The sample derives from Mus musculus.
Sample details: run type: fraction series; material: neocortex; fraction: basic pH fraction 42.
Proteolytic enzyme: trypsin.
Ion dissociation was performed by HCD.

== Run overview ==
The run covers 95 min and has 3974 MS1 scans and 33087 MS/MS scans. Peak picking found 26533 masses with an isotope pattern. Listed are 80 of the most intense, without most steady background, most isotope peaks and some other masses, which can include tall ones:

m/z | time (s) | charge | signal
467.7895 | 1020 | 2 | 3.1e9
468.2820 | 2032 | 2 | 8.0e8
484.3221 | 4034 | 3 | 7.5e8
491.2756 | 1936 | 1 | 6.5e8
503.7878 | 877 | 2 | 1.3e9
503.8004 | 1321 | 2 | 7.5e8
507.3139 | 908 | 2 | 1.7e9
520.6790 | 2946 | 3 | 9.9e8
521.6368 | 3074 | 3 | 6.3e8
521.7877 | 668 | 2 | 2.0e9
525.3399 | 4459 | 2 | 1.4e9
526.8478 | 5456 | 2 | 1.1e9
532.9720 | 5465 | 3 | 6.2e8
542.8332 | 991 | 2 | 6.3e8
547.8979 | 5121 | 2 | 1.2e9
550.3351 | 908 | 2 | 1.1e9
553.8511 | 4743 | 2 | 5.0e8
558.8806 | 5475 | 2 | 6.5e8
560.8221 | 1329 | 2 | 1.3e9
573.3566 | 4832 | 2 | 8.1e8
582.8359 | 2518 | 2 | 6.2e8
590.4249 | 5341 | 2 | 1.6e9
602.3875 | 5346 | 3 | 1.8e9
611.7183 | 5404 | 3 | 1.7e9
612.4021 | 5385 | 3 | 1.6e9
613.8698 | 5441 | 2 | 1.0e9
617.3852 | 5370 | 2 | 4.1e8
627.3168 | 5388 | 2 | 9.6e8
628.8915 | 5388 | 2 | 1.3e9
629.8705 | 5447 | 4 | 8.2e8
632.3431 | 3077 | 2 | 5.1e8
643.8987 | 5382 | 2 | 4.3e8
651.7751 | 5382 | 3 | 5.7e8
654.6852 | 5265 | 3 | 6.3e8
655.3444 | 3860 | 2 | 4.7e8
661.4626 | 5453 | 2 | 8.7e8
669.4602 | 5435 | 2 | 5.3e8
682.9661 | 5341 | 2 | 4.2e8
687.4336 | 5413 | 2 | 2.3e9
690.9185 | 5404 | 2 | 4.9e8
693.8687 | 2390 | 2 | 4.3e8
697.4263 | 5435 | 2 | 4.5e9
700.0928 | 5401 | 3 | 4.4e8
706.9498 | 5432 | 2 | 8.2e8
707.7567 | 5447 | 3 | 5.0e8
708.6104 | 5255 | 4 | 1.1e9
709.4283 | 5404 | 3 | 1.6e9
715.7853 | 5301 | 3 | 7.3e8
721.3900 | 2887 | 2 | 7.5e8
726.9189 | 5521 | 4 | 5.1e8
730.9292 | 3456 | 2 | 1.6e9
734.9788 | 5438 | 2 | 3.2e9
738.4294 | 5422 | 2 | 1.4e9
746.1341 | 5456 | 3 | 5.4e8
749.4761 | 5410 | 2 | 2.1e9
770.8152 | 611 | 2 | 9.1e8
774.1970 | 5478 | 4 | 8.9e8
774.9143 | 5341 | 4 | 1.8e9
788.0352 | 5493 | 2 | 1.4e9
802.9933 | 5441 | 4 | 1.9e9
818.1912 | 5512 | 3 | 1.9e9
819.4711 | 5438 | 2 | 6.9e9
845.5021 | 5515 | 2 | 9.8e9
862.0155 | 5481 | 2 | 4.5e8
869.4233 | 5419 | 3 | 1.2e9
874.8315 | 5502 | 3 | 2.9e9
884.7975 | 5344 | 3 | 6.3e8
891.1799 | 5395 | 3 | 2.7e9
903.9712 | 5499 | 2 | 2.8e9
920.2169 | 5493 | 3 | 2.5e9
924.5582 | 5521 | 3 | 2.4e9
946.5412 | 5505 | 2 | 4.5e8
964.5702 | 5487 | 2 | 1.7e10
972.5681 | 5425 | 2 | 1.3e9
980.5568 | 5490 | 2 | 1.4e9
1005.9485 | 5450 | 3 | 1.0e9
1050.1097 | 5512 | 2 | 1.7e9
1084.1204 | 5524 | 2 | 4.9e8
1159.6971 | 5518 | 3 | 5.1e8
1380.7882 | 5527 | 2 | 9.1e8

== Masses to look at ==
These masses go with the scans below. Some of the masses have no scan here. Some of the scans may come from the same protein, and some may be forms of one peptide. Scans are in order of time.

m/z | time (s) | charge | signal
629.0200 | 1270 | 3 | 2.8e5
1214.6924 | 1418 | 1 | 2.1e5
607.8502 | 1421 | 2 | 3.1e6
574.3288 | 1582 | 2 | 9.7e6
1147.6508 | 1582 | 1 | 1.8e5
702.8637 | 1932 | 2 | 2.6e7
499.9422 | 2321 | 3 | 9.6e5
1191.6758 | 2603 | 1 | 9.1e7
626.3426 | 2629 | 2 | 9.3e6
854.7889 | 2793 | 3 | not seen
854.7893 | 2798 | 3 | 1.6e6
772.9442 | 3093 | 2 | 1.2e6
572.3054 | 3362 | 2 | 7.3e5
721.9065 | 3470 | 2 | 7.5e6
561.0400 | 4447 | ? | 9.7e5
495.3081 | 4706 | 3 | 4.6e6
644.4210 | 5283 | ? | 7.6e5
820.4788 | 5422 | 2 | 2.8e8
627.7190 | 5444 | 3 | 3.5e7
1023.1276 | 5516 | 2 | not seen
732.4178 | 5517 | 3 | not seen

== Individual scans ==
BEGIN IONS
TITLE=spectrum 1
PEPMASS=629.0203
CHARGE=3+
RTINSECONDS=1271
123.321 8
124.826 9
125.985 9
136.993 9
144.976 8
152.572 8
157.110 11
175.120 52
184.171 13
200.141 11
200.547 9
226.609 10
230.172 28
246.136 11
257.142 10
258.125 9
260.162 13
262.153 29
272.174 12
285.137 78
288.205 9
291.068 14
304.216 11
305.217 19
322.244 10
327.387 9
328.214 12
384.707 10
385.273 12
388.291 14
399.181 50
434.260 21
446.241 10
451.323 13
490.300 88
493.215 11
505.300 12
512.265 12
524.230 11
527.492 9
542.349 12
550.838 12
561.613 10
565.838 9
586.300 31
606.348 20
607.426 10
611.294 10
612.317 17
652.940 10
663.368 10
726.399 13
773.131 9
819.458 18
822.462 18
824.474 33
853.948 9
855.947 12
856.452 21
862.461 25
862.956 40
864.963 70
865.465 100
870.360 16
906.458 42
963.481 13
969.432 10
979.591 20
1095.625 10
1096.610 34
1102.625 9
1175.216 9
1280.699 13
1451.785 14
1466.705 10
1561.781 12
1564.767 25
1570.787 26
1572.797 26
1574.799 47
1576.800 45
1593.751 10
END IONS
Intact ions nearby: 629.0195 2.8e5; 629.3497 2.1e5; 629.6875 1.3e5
Peak assignments: 175.120 -> y1 +R; 607.426 -> y2 +K(+304.21); 304.216 -> y2++; 979.591 -> y6; 490.300 -> y6++; 1451.785 -> y11; 726.399 -> y11++; 434.260 -> b1 +(+304.21)-E; 505.300 -> b2 +A; 606.348 -> b3 +T; 663.368 -> b4 +G; 906.458 -> b6 +QD; 963.481 -> b7 +G; 157.110 -> y1-H2O; 305.217 -> whole tag
Leading candidate: (+304.21)-EATGQDGVSEK(+304.21)R (prob. 99%)

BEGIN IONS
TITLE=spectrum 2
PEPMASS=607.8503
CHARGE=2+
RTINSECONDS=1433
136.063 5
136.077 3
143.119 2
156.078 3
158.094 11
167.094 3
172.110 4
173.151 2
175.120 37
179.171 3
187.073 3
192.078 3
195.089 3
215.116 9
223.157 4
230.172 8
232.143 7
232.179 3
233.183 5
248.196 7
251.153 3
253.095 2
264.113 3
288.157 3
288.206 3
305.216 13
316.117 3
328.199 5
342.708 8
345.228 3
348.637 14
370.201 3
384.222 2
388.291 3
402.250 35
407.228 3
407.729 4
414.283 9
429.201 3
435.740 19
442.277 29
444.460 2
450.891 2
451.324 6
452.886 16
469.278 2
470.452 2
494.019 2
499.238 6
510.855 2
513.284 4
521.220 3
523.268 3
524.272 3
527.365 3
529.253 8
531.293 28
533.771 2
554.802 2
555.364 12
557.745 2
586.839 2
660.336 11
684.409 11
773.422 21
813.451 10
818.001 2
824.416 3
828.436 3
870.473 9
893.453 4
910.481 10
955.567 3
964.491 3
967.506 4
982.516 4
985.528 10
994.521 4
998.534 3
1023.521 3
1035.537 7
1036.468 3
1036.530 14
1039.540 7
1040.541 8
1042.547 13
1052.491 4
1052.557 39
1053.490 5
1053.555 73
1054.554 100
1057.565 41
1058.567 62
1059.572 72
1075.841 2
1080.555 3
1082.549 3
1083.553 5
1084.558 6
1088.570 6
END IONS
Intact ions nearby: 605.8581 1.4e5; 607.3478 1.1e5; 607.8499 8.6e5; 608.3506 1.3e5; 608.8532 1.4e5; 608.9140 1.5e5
Peak assignments: 175.120 -> y1 +R; 232.143 -> y2 +G; 345.228 -> y3 +L; 402.250 -> y4 +G; 531.293 -> y5 +E; 660.336 -> y6 +E; 773.422 -> y7 +I; 442.277 -> b1 +(+304.21)-H; 555.364 -> b2 +I; 684.409 -> b3 +E; 813.451 -> b4 +E; 407.228 -> b4++; 870.473 -> b5 +G; 435.740 -> b5++; 158.094 -> y1-NH3; 215.116 -> y2-NH3; 328.199 -> y3-NH3; 513.284 -> y5-H2O; 414.283 -> a1; 527.365 -> a2; 316.117 -> int. EEG; 429.201 -> int. IEEG; 305.216 -> whole tag
Leading candidate: (+304.21)-HIEEGLGR (prob. 99%)

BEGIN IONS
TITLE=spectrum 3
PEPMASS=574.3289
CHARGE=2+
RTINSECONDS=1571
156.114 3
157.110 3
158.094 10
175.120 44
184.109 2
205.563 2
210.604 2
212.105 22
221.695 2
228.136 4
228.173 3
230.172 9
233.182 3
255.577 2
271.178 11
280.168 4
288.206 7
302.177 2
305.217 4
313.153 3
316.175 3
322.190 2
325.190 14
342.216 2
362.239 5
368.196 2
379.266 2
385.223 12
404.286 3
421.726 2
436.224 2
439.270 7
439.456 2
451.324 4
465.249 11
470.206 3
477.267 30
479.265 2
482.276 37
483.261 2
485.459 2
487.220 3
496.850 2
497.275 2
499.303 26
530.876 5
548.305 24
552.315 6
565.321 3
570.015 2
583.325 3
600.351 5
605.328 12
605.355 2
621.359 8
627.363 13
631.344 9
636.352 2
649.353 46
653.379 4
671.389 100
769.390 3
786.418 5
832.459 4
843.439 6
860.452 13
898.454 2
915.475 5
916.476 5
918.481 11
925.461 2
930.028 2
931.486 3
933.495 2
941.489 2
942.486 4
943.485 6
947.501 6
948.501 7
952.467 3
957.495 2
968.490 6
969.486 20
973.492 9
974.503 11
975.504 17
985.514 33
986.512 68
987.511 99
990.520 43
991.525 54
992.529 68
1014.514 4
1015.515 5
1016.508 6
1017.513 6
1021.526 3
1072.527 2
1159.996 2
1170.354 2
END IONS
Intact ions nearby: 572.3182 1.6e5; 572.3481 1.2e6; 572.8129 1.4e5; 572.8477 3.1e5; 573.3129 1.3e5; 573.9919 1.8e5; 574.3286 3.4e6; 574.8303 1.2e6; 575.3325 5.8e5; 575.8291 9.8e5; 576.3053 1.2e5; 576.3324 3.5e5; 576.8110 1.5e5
Peak assignments: 175.120 -> y1 +R; 288.206 -> y2 +L; 499.303 -> y4 +PN; 600.351 -> y5 +T; 671.389 -> y6 +A; 786.418 -> y7 +D; 362.239 -> b1 +(+304.21)-G; 477.267 -> b2 +D; 548.305 -> b3 +A; 649.353 -> b4 +T; 860.452 -> b6 +PN; 157.110 -> y1-H2O; 158.094 -> y1-NH3; 271.178 -> y2-NH3; 385.223 -> y3-NH3; 482.276 -> y4-NH3; 583.325 -> y5-NH3; 653.379 -> y6-H2O; 769.390 -> y7-NH3; 631.344 -> b4-H2O; 621.359 -> a4; 832.459 -> a6; 565.321 -> precursor-H2O++; 313.153 -> int. TPN; 325.190 -> int. PNL; 305.217 -> whole tag
Leading candidate: (+304.21)-GDATPNLR (prob. 99%)

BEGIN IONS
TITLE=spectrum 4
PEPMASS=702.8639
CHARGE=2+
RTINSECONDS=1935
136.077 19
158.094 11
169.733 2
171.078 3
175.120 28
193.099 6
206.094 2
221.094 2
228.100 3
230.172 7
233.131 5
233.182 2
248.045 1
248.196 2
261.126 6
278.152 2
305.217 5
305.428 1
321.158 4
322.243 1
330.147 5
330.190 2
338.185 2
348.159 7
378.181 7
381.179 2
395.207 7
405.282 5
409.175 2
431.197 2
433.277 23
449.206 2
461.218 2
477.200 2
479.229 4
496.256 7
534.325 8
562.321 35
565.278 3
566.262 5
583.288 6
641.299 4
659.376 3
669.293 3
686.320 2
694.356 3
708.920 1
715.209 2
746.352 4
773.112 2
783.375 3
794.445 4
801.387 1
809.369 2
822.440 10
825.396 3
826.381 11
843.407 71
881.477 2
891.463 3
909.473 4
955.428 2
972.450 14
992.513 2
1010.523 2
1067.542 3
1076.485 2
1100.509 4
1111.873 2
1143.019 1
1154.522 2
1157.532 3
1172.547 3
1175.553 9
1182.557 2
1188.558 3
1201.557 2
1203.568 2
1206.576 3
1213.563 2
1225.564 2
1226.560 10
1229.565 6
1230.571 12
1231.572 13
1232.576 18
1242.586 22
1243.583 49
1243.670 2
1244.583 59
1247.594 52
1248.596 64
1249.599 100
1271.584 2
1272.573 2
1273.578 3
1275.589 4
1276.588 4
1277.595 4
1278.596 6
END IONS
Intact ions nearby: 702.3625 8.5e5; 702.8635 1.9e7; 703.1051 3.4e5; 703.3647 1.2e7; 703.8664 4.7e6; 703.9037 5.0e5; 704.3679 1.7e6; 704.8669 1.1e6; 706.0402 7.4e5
Peak assignments: 175.120 -> y1 +R; 338.185 -> y2 +Y; 395.207 -> y3 +G; 496.256 -> y4 +T; 583.288 -> y5 +S; 746.352 -> y6 +Y; 843.407 -> y7 +P; 972.450 -> y8 +E; 433.277 -> b1 +(+304.21)-Q; 562.321 -> b2 +E; 659.376 -> b3 +P; 822.440 -> b4 +Y; 909.473 -> b5 +S; 1010.523 -> b6 +T; 1067.542 -> b7 +G; 158.094 -> y1-NH3; 321.158 -> y2-NH3; 378.181 -> y3-NH3; 479.229 -> y4-NH3; 565.278 -> y5-H2O; 566.262 -> y5-NH3; 825.396 -> y7-H2O; 826.381 -> y7-NH3; 955.428 -> y8-NH3; 891.463 -> b5-H2O; 992.513 -> b6-H2O; 405.282 -> a1; 534.325 -> a2; 794.445 -> a4; 881.477 -> a5; 694.356 -> precursor-NH3++; 330.147 -> int. PYS-H2O; 348.159 -> int. PYS; 409.175 -> int. YSTG; 449.206 -> int. PYST; 477.200 -> int. EPYS; 669.293 -> int. PYSTGY; 136.077 -> imm Y; 305.217 -> whole tag
Leading candidate: (+304.21)-QEPYSTGYR (prob. 99%)

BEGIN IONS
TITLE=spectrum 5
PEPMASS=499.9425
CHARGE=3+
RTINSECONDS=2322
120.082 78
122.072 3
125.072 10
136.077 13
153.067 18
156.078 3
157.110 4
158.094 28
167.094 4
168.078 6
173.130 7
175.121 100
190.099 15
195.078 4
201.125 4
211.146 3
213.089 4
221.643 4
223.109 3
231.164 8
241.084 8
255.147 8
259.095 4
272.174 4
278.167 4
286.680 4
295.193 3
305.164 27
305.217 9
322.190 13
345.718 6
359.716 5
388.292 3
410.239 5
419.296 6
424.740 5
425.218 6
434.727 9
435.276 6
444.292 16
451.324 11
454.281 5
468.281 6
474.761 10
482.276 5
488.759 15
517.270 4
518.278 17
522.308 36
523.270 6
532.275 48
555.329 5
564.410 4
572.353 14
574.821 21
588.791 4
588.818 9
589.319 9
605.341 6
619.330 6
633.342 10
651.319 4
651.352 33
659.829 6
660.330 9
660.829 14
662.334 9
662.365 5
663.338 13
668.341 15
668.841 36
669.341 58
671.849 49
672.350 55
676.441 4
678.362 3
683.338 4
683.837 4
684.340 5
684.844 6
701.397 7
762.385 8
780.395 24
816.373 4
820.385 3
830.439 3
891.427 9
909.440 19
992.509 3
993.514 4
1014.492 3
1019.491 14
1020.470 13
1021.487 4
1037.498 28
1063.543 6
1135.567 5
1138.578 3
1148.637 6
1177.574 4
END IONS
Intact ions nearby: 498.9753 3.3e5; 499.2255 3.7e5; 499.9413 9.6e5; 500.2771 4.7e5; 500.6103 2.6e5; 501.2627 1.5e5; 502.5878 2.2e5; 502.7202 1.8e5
Peak assignments: 175.121 -> y1 +R; 322.190 -> y2 +F; 435.276 -> y3 +L; 522.308 -> y4 +S; 651.352 -> y5 +E; 780.395 -> y6 +E; 909.440 -> y7 +E; 1037.498 -> y8 +Q; 231.164 -> b1++ +(+304.21)-R; 295.193 -> b2++ +Q; 359.716 -> b3++ +E; 488.759 -> b5++ +EE; 1063.543 -> b6 +S; 532.275 -> b6++; 588.818 -> b7++ +L; 157.110 -> y1-H2O; 158.094 -> y1-NH3; 305.164 -> y2-NH3; 633.342 -> y5-H2O; 762.385 -> y6-H2O; 891.427 -> y7-H2O; 1019.491 -> y8-H2O; 1020.470 -> y8-NH3; 572.353 -> b2-NH3; 286.680 -> b2-NH3++; 701.397 -> b3-NH3; 830.439 -> b4-NH3; 523.270 -> b6-H2O++; 173.130 -> int. SL-CO; 201.125 -> int. SL; 241.084 -> int. EE-H2O; 259.095 -> int. EE; 120.082 -> imm F; 305.217 -> whole tag; 589.319 -> b7++ 13C
Leading candidate: (+304.21)-RQEEESLFR (prob. 99%)

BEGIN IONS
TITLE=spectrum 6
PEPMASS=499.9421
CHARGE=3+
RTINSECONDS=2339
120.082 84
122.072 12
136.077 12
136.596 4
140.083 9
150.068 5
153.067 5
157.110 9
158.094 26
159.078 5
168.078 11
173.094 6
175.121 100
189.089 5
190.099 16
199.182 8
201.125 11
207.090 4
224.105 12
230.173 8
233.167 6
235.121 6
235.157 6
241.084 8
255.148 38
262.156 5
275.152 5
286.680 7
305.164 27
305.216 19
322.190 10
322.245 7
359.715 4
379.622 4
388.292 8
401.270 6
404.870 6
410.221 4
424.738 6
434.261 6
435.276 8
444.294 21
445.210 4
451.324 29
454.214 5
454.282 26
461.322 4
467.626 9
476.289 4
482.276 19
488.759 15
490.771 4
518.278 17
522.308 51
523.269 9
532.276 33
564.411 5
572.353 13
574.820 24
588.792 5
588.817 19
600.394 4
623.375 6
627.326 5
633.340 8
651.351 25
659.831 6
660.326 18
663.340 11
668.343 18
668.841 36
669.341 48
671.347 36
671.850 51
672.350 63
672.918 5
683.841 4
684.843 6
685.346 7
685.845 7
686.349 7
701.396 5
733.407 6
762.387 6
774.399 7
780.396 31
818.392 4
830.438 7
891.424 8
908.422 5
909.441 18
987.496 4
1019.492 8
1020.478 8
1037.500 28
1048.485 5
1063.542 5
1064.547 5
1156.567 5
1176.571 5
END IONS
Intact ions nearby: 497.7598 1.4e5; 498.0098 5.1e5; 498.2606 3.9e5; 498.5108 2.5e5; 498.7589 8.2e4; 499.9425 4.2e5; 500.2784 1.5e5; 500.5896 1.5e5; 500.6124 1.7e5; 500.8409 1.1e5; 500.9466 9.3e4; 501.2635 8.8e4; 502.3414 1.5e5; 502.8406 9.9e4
The same precursor as scan 5 and at about the same time. The peaks in common include scan 5's y1, y2, y3, y4, y5, y6, y7 and y8.
Peak assignments: 175.121 -> y1 +R; 322.190 -> y2 +F; 435.276 -> y3 +L; 522.308 -> y4 +S; 651.351 -> y5 +E; 780.396 -> y6 +E; 909.441 -> y7 +E; 1037.500 -> y8 +Q; 461.322 -> b1 +(+304.21)-R; 359.715 -> b3++ +QE; 488.759 -> b5++ +EE; 1063.542 -> b6 +S; 532.276 -> b6++; 588.817 -> b7++ +L; 157.110 -> y1-H2O; 158.094 -> y1-NH3; 305.164 -> y2-NH3; 633.340 -> y5-H2O; 762.387 -> y6-H2O; 891.424 -> y7-H2O; 1019.492 -> y8-H2O; 1020.478 -> y8-NH3; 572.353 -> b2-NH3; 286.680 -> b2-NH3++; 701.396 -> b3-NH3; 830.438 -> b4-NH3; 523.269 -> b6-H2O++; 201.125 -> int. SL; 120.082 -> imm F; 305.216 -> whole tag; 1064.547 -> b6 13C
Leading candidate: (+304.21)-RQEEESLFR (prob. 99%)

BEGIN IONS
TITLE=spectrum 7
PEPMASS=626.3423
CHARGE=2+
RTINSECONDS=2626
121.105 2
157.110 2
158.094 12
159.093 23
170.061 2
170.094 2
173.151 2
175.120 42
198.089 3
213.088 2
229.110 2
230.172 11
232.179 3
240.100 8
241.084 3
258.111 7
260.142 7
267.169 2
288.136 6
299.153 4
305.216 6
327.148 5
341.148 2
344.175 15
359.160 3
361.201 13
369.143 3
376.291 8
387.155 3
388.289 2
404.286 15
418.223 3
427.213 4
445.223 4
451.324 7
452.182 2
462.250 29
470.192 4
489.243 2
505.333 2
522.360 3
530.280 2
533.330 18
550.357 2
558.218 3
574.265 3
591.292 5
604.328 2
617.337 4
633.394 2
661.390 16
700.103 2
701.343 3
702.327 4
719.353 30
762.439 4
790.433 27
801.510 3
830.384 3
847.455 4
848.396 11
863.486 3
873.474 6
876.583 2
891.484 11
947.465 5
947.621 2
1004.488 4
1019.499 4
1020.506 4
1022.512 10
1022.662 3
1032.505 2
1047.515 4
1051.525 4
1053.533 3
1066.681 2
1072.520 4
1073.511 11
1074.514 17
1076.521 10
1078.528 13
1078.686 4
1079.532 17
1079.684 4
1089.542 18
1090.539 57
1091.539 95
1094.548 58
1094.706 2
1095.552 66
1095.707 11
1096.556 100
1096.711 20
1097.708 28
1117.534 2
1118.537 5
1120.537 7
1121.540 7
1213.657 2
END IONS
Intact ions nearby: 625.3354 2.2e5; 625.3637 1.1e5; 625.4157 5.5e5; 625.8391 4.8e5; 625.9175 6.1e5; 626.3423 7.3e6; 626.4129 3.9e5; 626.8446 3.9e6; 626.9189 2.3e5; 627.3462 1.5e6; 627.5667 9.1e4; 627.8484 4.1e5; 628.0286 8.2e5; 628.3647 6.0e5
Peak assignments: 175.120 -> y1 +R; 361.201 -> y2 +W; 462.250 -> y3 +T; 591.292 -> y4 +E; 719.353 -> y5 +Q; 848.396 -> y6 +E; 404.286 -> b1 +(+304.21)-V; 533.330 -> b2 +E; 661.390 -> b3 +Q; 790.433 -> b4 +E; 891.484 -> b5 +T; 157.110 -> y1-H2O; 158.094 -> y1-NH3; 344.175 -> y2-NH3; 445.223 -> y3-NH3; 574.265 -> y4-NH3; 701.343 -> y5-H2O; 702.327 -> y5-NH3; 830.384 -> y6-H2O; 873.474 -> b5-H2O; 376.291 -> a1; 505.333 -> a2; 633.394 -> a3; 762.439 -> a4; 863.486 -> a5; 617.337 -> precursor-H2O++; 341.148 -> int. QET-H2O; 359.160 -> int. QET; 369.143 -> int. EQE-H2O; 387.155 -> int. EQE; 159.093 -> imm W; 305.216 -> whole tag
Leading candidate: (+304.21)-VEQETWR (prob. 99%)

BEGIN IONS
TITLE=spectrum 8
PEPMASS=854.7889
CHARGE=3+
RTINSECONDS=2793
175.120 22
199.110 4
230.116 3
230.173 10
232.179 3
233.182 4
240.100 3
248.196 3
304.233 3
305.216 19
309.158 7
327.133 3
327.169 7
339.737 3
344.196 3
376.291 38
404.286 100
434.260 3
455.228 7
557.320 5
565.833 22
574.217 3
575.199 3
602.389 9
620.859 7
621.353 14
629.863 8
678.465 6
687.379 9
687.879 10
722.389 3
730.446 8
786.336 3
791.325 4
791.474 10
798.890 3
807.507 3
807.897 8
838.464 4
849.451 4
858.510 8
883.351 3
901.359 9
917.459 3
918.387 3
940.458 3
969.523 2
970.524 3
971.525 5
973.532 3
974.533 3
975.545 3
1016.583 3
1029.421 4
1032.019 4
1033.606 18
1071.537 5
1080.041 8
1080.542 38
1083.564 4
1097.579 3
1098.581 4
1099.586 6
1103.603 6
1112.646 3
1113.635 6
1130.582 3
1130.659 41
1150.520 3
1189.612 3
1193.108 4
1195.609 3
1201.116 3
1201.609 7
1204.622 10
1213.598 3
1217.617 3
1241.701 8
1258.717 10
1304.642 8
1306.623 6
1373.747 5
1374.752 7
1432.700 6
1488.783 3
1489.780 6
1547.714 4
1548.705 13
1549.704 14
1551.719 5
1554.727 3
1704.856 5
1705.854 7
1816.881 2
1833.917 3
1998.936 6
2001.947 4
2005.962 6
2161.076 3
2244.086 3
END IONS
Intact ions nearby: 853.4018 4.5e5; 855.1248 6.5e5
Peak assignments: 175.120 -> y1 +R; 678.465 -> y3 +AK(+304.21); 339.737 -> y3++; 807.507 -> y4 +E; 1033.606 -> y6 +PE; 1130.659 -> y7 +P; 565.833 -> y7++; 1258.717 -> y8 +Q; 629.863 -> y8++; 1373.747 -> y9 +D; 687.379 -> y9++; 1488.783 -> y10 +D; 1704.856 -> y12 +SE; 1080.041 -> y16++; 404.286 -> b1 +(+304.21)-V; 602.389 -> b3 +PT; 730.446 -> b4 +Q; 858.510 -> b5 +Q; 1189.612 -> b8 +SED; 1304.642 -> b9 +D; 1432.700 -> b10 +Q; 1016.583 -> y6-NH3; 1112.646 -> y7-H2O; 1113.635 -> y7-NH3; 557.320 -> y7-NH3++; 1241.701 -> y8-NH3; 620.859 -> y8-H2O++; 621.353 -> y8-NH3++; 1071.537 -> y16-NH3++; 376.291 -> a1; 199.110 -> int. PT; 230.116 -> int. TQ; 309.158 -> int. PTQ-H2O; 327.169 -> int. PTQ; 455.228 -> int. PTQQ; 305.216 -> whole tag; 687.879 -> y9++ 13C; 1374.752 -> y9 13C; 1489.780 -> y10 13C; 1705.854 -> y12 13C
Leading candidate: (+304.21)-VPTQQSEDDQPPEEAK(+304.21)R (prob. 99%)

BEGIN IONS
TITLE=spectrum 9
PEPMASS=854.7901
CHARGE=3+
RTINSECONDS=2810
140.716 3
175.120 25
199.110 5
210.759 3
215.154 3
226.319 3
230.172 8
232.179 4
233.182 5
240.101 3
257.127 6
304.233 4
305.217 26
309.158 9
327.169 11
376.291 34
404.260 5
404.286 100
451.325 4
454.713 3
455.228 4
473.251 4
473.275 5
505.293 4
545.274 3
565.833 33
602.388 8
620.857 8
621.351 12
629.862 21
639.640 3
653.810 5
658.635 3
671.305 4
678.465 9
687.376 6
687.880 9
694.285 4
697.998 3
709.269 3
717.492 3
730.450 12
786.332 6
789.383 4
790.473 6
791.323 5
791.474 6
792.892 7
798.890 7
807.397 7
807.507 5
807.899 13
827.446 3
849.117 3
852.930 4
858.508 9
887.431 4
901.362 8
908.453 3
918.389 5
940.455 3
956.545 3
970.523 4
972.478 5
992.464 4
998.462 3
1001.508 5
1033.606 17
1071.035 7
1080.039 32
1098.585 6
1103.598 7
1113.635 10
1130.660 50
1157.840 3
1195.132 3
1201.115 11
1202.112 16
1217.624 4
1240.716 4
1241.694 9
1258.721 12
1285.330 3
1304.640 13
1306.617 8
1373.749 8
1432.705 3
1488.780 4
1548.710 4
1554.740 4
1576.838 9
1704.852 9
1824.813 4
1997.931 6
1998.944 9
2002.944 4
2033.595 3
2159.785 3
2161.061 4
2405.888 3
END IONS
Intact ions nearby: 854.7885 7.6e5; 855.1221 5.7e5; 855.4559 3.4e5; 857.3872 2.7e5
The same precursor as scan 8 and at about the same time. Shared peaks include scan 8's y7++, y8, y8++, y9, y9++, y10, y12 and y16++.
Peak assignments: 175.120 -> y1 +R; 678.465 -> y3 +AK(+304.21); 807.507 -> y4 +E; 404.260 -> y4++; 1033.606 -> y6 +PE; 1130.660 -> y7 +P; 565.833 -> y7++; 1258.721 -> y8 +Q; 629.862 -> y8++; 1373.749 -> y9 +D; 687.376 -> y9++; 1488.780 -> y10 +D; 1704.852 -> y12 +SE; 852.930 -> y12++; 1080.039 -> y16++; 404.286 -> b1 +(+304.21)-V; 602.388 -> b3 +PT; 730.450 -> b4 +Q; 858.508 -> b5 +Q; 1304.640 -> b9; 1432.705 -> b10 +Q; 1113.635 -> y7-NH3; 1240.716 -> y8-H2O; 1241.694 -> y8-NH3; 620.857 -> y8-H2O++; 621.351 -> y8-NH3++; 908.453 -> y13-NH3++; 972.478 -> y14-NH3++; 1071.035 -> y16-H2O++; 376.291 -> a1; 849.117 -> precursor-NH3+++; 199.110 -> int. PT; 257.127 -> int. QQ; 309.158 -> int. PTQ-H2O; 327.169 -> int. PTQ; 455.228 -> int. PTQQ; 671.305 -> int. PTQQSE; 956.545 -> int. PPEEAK(+304.21); 305.217 -> whole tag; 687.880 -> y9++ 13C
Leading candidate: (+304.21)-VPTQQSEDDQPPEEAK(+304.21)R (prob. 99%)

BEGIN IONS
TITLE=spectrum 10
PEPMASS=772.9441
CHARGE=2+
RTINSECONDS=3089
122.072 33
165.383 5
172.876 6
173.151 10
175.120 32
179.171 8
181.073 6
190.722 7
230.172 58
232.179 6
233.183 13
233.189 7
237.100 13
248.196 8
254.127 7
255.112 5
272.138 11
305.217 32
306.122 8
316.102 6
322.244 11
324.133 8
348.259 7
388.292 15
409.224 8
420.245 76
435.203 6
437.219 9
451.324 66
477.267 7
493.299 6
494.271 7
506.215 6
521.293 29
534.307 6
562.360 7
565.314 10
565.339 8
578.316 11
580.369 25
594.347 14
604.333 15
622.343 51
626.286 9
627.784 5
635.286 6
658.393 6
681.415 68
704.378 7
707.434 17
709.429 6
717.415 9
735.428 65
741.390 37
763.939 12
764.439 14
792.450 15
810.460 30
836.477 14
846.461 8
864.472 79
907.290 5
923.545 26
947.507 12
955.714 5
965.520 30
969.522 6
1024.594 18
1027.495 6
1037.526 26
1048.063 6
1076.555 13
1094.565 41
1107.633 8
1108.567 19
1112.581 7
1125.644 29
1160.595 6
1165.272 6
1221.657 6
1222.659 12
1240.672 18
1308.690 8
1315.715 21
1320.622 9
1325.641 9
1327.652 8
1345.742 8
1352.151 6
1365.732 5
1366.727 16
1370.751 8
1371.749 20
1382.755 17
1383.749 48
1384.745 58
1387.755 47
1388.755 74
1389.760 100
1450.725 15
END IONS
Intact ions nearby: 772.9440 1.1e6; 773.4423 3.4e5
Peak assignments: 451.324 -> y1 +K(+304.21); 580.369 -> y2 +E; 681.415 -> y3 +T; 810.460 -> y4 +E; 923.545 -> y5 +L; 1024.594 -> y6 +T; 1125.644 -> y7 +T; 420.245 -> b1 +(+304.21)-D; 521.293 -> b2 +T; 622.343 -> b3 +T; 735.428 -> b4 +L; 864.472 -> b5 +E; 965.520 -> b6 +T; 1094.565 -> b7 +E; 562.360 -> y2-H2O; 792.450 -> y4-H2O; 1107.633 -> y7-H2O; 604.333 -> b3-H2O; 717.415 -> b4-H2O; 846.461 -> b5-H2O; 947.507 -> b6-H2O; 1076.555 -> b7-H2O; 493.299 -> a2; 594.347 -> a3; 707.434 -> a4; 836.477 -> a5; 763.939 -> precursor-H2O++; 305.217 -> whole tag; 764.439 -> precursor-H2O++ 13C
Leading candidate: (+304.21)-DTTLETEK(+304.21) (prob. 99%)

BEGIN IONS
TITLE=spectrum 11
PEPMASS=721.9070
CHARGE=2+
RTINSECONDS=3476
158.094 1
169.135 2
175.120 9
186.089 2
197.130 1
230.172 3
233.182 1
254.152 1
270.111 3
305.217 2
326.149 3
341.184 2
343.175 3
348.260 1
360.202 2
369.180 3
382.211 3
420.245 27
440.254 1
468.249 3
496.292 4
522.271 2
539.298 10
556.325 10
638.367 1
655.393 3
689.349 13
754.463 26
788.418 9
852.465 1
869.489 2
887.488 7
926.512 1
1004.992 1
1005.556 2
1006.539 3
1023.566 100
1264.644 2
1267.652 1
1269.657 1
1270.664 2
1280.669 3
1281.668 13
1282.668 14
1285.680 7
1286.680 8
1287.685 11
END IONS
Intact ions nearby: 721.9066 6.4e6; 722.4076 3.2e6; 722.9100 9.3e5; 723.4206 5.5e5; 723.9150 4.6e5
Peak assignments: 175.120 -> y1 +R; 360.202 -> y3 +GQ; 556.325 -> y5 +PV; 655.393 -> y6 +V; 754.463 -> y7 +V; 869.489 -> y8 +D; 926.512 -> y9 +G; 1023.566 -> y10 +P; 420.245 -> b1 +(+304.21)-D; 689.349 -> b4 +PGD; 788.418 -> b5 +V; 887.488 -> b6 +V; 158.094 -> y1-NH3; 343.175 -> y3-NH3; 539.298 -> y5-NH3; 638.367 -> y6-NH3; 852.465 -> y8-NH3; 1005.556 -> y10-H2O; 1006.539 -> y10-NH3; 169.135 -> int. VP-CO; 186.089 -> int. GQ; 197.130 -> int. VP; 254.152 -> int. PVG; 270.111 -> int. PGD; 369.180 -> int. PGDV; 382.211 -> int. PVGQ; 468.249 -> int. PGDVV; 305.217 -> whole tag
Leading candidate: (+304.21)-DPGDVVPVGQR (prob. 99%)

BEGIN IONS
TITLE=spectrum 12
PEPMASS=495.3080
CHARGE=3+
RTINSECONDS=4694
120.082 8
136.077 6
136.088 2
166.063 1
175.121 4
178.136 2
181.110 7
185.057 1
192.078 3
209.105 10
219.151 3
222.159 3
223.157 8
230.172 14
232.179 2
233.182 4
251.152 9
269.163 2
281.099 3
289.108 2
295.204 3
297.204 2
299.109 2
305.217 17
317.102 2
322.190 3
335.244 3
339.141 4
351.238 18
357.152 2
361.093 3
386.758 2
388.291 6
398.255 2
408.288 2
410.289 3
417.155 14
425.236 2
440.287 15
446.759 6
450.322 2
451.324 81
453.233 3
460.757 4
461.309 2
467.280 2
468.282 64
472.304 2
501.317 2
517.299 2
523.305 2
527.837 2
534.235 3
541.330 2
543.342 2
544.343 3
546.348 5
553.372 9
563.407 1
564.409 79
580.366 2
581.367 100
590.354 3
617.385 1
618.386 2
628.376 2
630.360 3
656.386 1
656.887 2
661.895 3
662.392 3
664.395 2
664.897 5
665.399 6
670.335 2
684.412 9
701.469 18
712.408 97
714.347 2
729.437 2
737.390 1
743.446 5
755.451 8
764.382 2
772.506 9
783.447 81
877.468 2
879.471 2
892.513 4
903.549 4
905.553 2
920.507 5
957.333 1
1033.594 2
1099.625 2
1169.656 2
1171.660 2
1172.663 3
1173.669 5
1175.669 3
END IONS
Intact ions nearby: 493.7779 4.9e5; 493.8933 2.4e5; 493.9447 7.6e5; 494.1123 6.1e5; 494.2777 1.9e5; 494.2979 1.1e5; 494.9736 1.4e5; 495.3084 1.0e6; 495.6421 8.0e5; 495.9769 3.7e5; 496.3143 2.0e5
Peak assignments: 451.324 -> y1 +K(+304.21); 564.409 -> y2 +L; 701.469 -> y3 +H; 351.238 -> y3++; 772.506 -> y4 +A; 386.758 -> y4++; 903.549 -> y5 +M; 468.282 -> b1 +(+304.21)-Y; 581.367 -> b2 +L; 712.408 -> b3 +M; 783.447 -> b4 +A; 920.507 -> b5 +H; 460.757 -> b5++; 1033.594 -> b6 +L; 517.299 -> b6++; 440.287 -> a1; 553.372 -> a2; 684.412 -> a3; 755.451 -> a4; 892.513 -> a5; 181.110 -> int. AH-CO; 209.105 -> int. AH; 223.157 -> int. HL-CO; 251.152 -> int. HL; 322.190 -> int. AHL; 453.233 -> int. LMAH; 136.077 -> imm Y; 305.217 -> whole tag
Leading candidate: (+304.21)-YLMAHLK(+304.21) (prob. 99%)

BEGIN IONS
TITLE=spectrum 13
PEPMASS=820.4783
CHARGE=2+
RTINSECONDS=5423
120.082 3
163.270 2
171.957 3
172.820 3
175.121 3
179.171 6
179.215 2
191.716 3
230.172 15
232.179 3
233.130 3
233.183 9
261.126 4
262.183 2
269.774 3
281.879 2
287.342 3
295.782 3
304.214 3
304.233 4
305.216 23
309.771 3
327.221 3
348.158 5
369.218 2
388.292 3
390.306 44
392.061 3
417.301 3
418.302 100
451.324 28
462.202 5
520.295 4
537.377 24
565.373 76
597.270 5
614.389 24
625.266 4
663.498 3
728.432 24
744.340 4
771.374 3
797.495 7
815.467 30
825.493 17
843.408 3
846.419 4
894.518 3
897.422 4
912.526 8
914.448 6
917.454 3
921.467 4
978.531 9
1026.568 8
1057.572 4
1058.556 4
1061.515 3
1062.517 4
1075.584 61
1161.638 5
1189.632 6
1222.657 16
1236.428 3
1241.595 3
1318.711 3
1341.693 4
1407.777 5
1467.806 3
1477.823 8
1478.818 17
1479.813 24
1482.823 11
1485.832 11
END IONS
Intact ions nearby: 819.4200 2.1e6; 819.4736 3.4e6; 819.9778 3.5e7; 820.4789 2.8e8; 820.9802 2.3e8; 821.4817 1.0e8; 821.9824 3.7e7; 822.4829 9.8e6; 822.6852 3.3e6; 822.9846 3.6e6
Peak assignments: 451.324 -> y1 +K(+304.21); 614.389 -> y2 +Y; 728.432 -> y3 +N; 815.467 -> y4 +S; 978.531 -> y5 +Y; 1075.584 -> y6 +P; 1222.657 -> y7 +F; 418.302 -> b1 +(+304.21)-L; 565.373 -> b2 +F; 825.493 -> b4 +PY; 912.526 -> b5 +S; 1026.568 -> b6 +N; 1189.632 -> b7 +Y; 1057.572 -> y6-H2O; 1058.556 -> y6-NH3; 894.518 -> b5-H2O; 390.306 -> a1; 537.377 -> a2; 797.495 -> a4; 1161.638 -> a7; 233.130 -> int. PY-CO; 261.126 -> int. PY; 348.158 -> int. PYS; 462.202 -> int. PYSN; 625.266 -> int. PYSNY; 120.082 -> imm F; 305.216 -> whole tag
Leading candidate: (+304.21)-LFPYSNYK(+304.21) (prob. 99%)

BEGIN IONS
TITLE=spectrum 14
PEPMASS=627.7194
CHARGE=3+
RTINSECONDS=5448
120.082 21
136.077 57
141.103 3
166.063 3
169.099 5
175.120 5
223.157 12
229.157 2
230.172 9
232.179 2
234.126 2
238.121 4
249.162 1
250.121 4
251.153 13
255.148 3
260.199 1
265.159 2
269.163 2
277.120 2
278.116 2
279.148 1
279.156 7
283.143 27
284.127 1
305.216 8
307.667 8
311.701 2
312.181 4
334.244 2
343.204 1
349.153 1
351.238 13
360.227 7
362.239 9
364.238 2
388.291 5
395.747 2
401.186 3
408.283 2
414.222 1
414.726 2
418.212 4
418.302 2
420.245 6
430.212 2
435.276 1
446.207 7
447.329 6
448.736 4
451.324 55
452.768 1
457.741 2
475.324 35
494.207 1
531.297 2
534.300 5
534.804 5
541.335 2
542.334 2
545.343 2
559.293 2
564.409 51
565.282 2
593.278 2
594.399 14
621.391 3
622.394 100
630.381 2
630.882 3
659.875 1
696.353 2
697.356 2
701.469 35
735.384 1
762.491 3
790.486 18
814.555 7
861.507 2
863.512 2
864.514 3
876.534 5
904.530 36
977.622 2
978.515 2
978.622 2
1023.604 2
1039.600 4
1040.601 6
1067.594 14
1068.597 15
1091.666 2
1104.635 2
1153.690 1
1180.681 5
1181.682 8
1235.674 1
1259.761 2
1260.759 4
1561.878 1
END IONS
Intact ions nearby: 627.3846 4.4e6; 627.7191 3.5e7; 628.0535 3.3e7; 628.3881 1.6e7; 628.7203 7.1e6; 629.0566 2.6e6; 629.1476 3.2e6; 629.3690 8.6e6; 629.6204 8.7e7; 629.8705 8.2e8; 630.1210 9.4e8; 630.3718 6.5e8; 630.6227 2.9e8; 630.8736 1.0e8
Peak assignments: 451.324 -> y1 +K(+304.21); 564.409 -> y2 +L; 701.469 -> y3 +H; 351.238 -> y3++; 814.555 -> y4 +I; 977.622 -> y5 +Y; 1091.666 -> y6 +N; 1259.761 -> y8 +PA; 630.381 -> y8++; 362.239 -> b1 +(+304.21)-G; 475.324 -> b2 +L; 622.394 -> b3 +F; 790.486 -> b5 +PA; 904.530 -> b6 +N; 1067.594 -> b7 +Y; 1180.681 -> b8 +I; 334.244 -> a1; 447.329 -> a2; 594.399 -> a3; 762.491 -> a5; 876.534 -> a6; 1039.600 -> a7; 141.103 -> int. PA-CO; 169.099 -> int. PA; 223.157 -> int. IH-CO; 250.121 -> int. NY-CO; 251.153 -> int. IH; 278.116 -> int. NY; 283.143 -> int. PAN; 349.153 -> int. ANY; 364.238 -> int. IHL; 430.212 -> int. FPAN; 446.207 -> int. PANY; 559.293 -> int. PANYI; 696.353 -> int. PANYIH; 120.082 -> imm F; 136.077 -> imm Y; 305.216 -> whole tag; 630.882 -> y8++ 13C; 978.622 -> y5 13C; 1068.597 -> b7 13C
Leading candidate: (+304.21)-GLFPANYIHLK(+304.21) (prob. 99%)

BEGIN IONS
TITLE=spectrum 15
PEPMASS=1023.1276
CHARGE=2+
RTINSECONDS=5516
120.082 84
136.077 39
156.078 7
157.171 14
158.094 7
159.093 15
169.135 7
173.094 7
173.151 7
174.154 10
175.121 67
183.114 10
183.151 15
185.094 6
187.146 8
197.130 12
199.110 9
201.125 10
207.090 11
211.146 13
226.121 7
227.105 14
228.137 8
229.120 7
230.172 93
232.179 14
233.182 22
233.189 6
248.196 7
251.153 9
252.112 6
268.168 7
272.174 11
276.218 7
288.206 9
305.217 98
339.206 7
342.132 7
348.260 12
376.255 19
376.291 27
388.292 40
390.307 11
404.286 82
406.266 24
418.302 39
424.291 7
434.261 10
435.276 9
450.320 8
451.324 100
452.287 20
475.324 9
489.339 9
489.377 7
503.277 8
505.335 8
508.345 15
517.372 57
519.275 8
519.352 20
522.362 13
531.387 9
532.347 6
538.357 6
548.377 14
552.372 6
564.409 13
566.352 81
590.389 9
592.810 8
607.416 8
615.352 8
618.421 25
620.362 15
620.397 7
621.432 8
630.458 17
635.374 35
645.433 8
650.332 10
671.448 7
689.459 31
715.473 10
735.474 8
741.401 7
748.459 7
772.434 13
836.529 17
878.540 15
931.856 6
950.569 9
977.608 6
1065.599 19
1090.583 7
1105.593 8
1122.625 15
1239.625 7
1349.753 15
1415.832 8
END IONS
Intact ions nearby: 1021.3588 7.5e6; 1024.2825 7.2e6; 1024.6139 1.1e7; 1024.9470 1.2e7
Peak assignments: 451.324 -> y1 +K(+304.21); 508.345 -> y2 +G; 607.416 -> y3 +V; 735.474 -> y4 +Q; 406.266 -> b1 +(+304.21)-T; 519.352 -> b2 +L; 715.473 -> b4 +PV; 878.540 -> b5 +Y; 977.608 -> b6 +V; 590.389 -> y3-NH3; 120.082 -> imm F; 136.077 -> imm Y; 305.217 -> whole tag
Leading candidate: (+304.21)-TLPVYVSFVQVGK(+304.21) (prob. 98%)

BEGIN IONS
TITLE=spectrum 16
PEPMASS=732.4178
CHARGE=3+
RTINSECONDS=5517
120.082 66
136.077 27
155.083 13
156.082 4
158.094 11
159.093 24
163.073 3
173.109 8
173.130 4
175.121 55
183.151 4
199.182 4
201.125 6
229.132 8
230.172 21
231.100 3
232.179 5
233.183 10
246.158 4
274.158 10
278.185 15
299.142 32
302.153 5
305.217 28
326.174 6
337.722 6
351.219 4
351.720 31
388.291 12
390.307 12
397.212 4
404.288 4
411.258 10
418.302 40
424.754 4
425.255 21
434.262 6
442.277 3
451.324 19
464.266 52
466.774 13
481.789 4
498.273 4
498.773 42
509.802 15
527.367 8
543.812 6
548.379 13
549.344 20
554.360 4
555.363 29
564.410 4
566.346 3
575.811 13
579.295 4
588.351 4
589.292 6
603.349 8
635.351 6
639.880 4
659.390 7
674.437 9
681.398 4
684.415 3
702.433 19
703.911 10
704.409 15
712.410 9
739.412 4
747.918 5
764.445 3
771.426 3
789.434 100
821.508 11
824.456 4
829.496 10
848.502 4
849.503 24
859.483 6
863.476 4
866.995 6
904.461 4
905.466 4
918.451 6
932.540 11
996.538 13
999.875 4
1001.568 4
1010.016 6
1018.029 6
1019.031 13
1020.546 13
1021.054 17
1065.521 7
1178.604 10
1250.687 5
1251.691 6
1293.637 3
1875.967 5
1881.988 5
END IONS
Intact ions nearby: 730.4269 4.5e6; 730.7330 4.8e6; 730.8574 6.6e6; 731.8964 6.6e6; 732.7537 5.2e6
Peak assignments: 175.121 -> y1 +R; 246.158 -> y2 +A; 464.266 -> y4 +AF; 579.295 -> y5 +D; 789.434 -> y7 +PL; 904.461 -> y8 +D; 418.302 -> b1 +(+304.21)-L; 549.344 -> b2 +M; 712.410 -> b3 +Y; 859.483 -> b4 +F; 703.911 -> b6++ +K(+304.21)D; 158.094 -> y1-NH3; 229.132 -> y2-NH3; 771.426 -> y7-H2O; 390.307 -> a1; 684.415 -> a3; 326.174 -> int. DPL; 397.212 -> int. PLDA; 120.082 -> imm F; 136.077 -> imm Y; 305.217 -> whole tag; 704.409 -> b6++ 13C; 905.466 -> y8 13C
Leading candidate: (+304.21)-LMYFK(+304.21)DPLDAFAR (prob. 99%)

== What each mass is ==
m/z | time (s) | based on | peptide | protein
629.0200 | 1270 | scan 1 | (+304.21)-EATGQDGVSEK(+304.21)R | Chn1
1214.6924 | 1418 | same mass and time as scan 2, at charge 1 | (+304.21)-HIEEGLGR | Mfn2
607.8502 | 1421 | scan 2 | (+304.21)-HIEEGLGR | Mfn2
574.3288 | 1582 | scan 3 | (+304.21)-GDATPNLR | Ank3
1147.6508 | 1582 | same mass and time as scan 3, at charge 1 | (+304.21)-GDATPNLR | Ank3
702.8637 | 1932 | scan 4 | (+304.21)-QEPYSTGYR | Adap1
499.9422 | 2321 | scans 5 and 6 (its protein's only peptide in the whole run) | (+304.21)-RQEEESLFR | Kif16b (rests on one peptide)
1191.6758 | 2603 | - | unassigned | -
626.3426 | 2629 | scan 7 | (+304.21)-VEQETWR | Dock3
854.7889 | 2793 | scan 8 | (+304.21)-VPTQQSEDDQPPEEAK(+304.21)R | Ank3
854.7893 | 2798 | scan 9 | (+304.21)-VPTQQSEDDQPPEEAK(+304.21)R | Ank3
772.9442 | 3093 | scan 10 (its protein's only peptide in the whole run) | (+304.21)-DTTLETEK(+304.21) | Nipbl (rests on one peptide)
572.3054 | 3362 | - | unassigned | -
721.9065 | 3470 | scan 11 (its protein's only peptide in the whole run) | (+304.21)-DPGDVVPVGQR | Itm2b (rests on one peptide)
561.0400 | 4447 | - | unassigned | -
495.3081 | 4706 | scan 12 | (+304.21)-YLMAHLK(+304.21) | Chn1
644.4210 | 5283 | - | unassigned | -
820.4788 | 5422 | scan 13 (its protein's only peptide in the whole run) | (+304.21)-LFPYSNYK(+304.21) | Nfasc (rests on one peptide)
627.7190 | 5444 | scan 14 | (+304.21)-GLFPANYIHLK(+304.21) | Dock3
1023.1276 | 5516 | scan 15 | (+304.21)-TLPVYVSFVQVGK(+304.21) | Ank3
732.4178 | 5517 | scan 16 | (+304.21)-LMYFK(+304.21)DPLDAFAR | Adap1

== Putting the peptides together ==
- Scans 1 and 12: 2 peptides of N-chimaerin (Chn1, Q91V57). These scans cover residues 172-183 and 396-402 of its 459 residues.
- Scans 3, 8, 9 and 15: 3 peptides of 480-kDa ankyrinG (Ank3, W6PPR4). These scans cover residues 1236-1243, 2667-2683 and 3071-3083 of its 4332 residues.
- Scans 4 and 16: 2 peptides of ArfGAP with dual PH domains 1 (Adap1, E9PY16). These scans cover residues 124-132 and 282-294 of its 374 residues.
- Scans 7 and 14: 2 peptides of Dedicator of cytokinesis protein 3 (Dock3, Q8CIQ7). These scans cover residues 55-65 and 1174-1180 of its 2027 residues.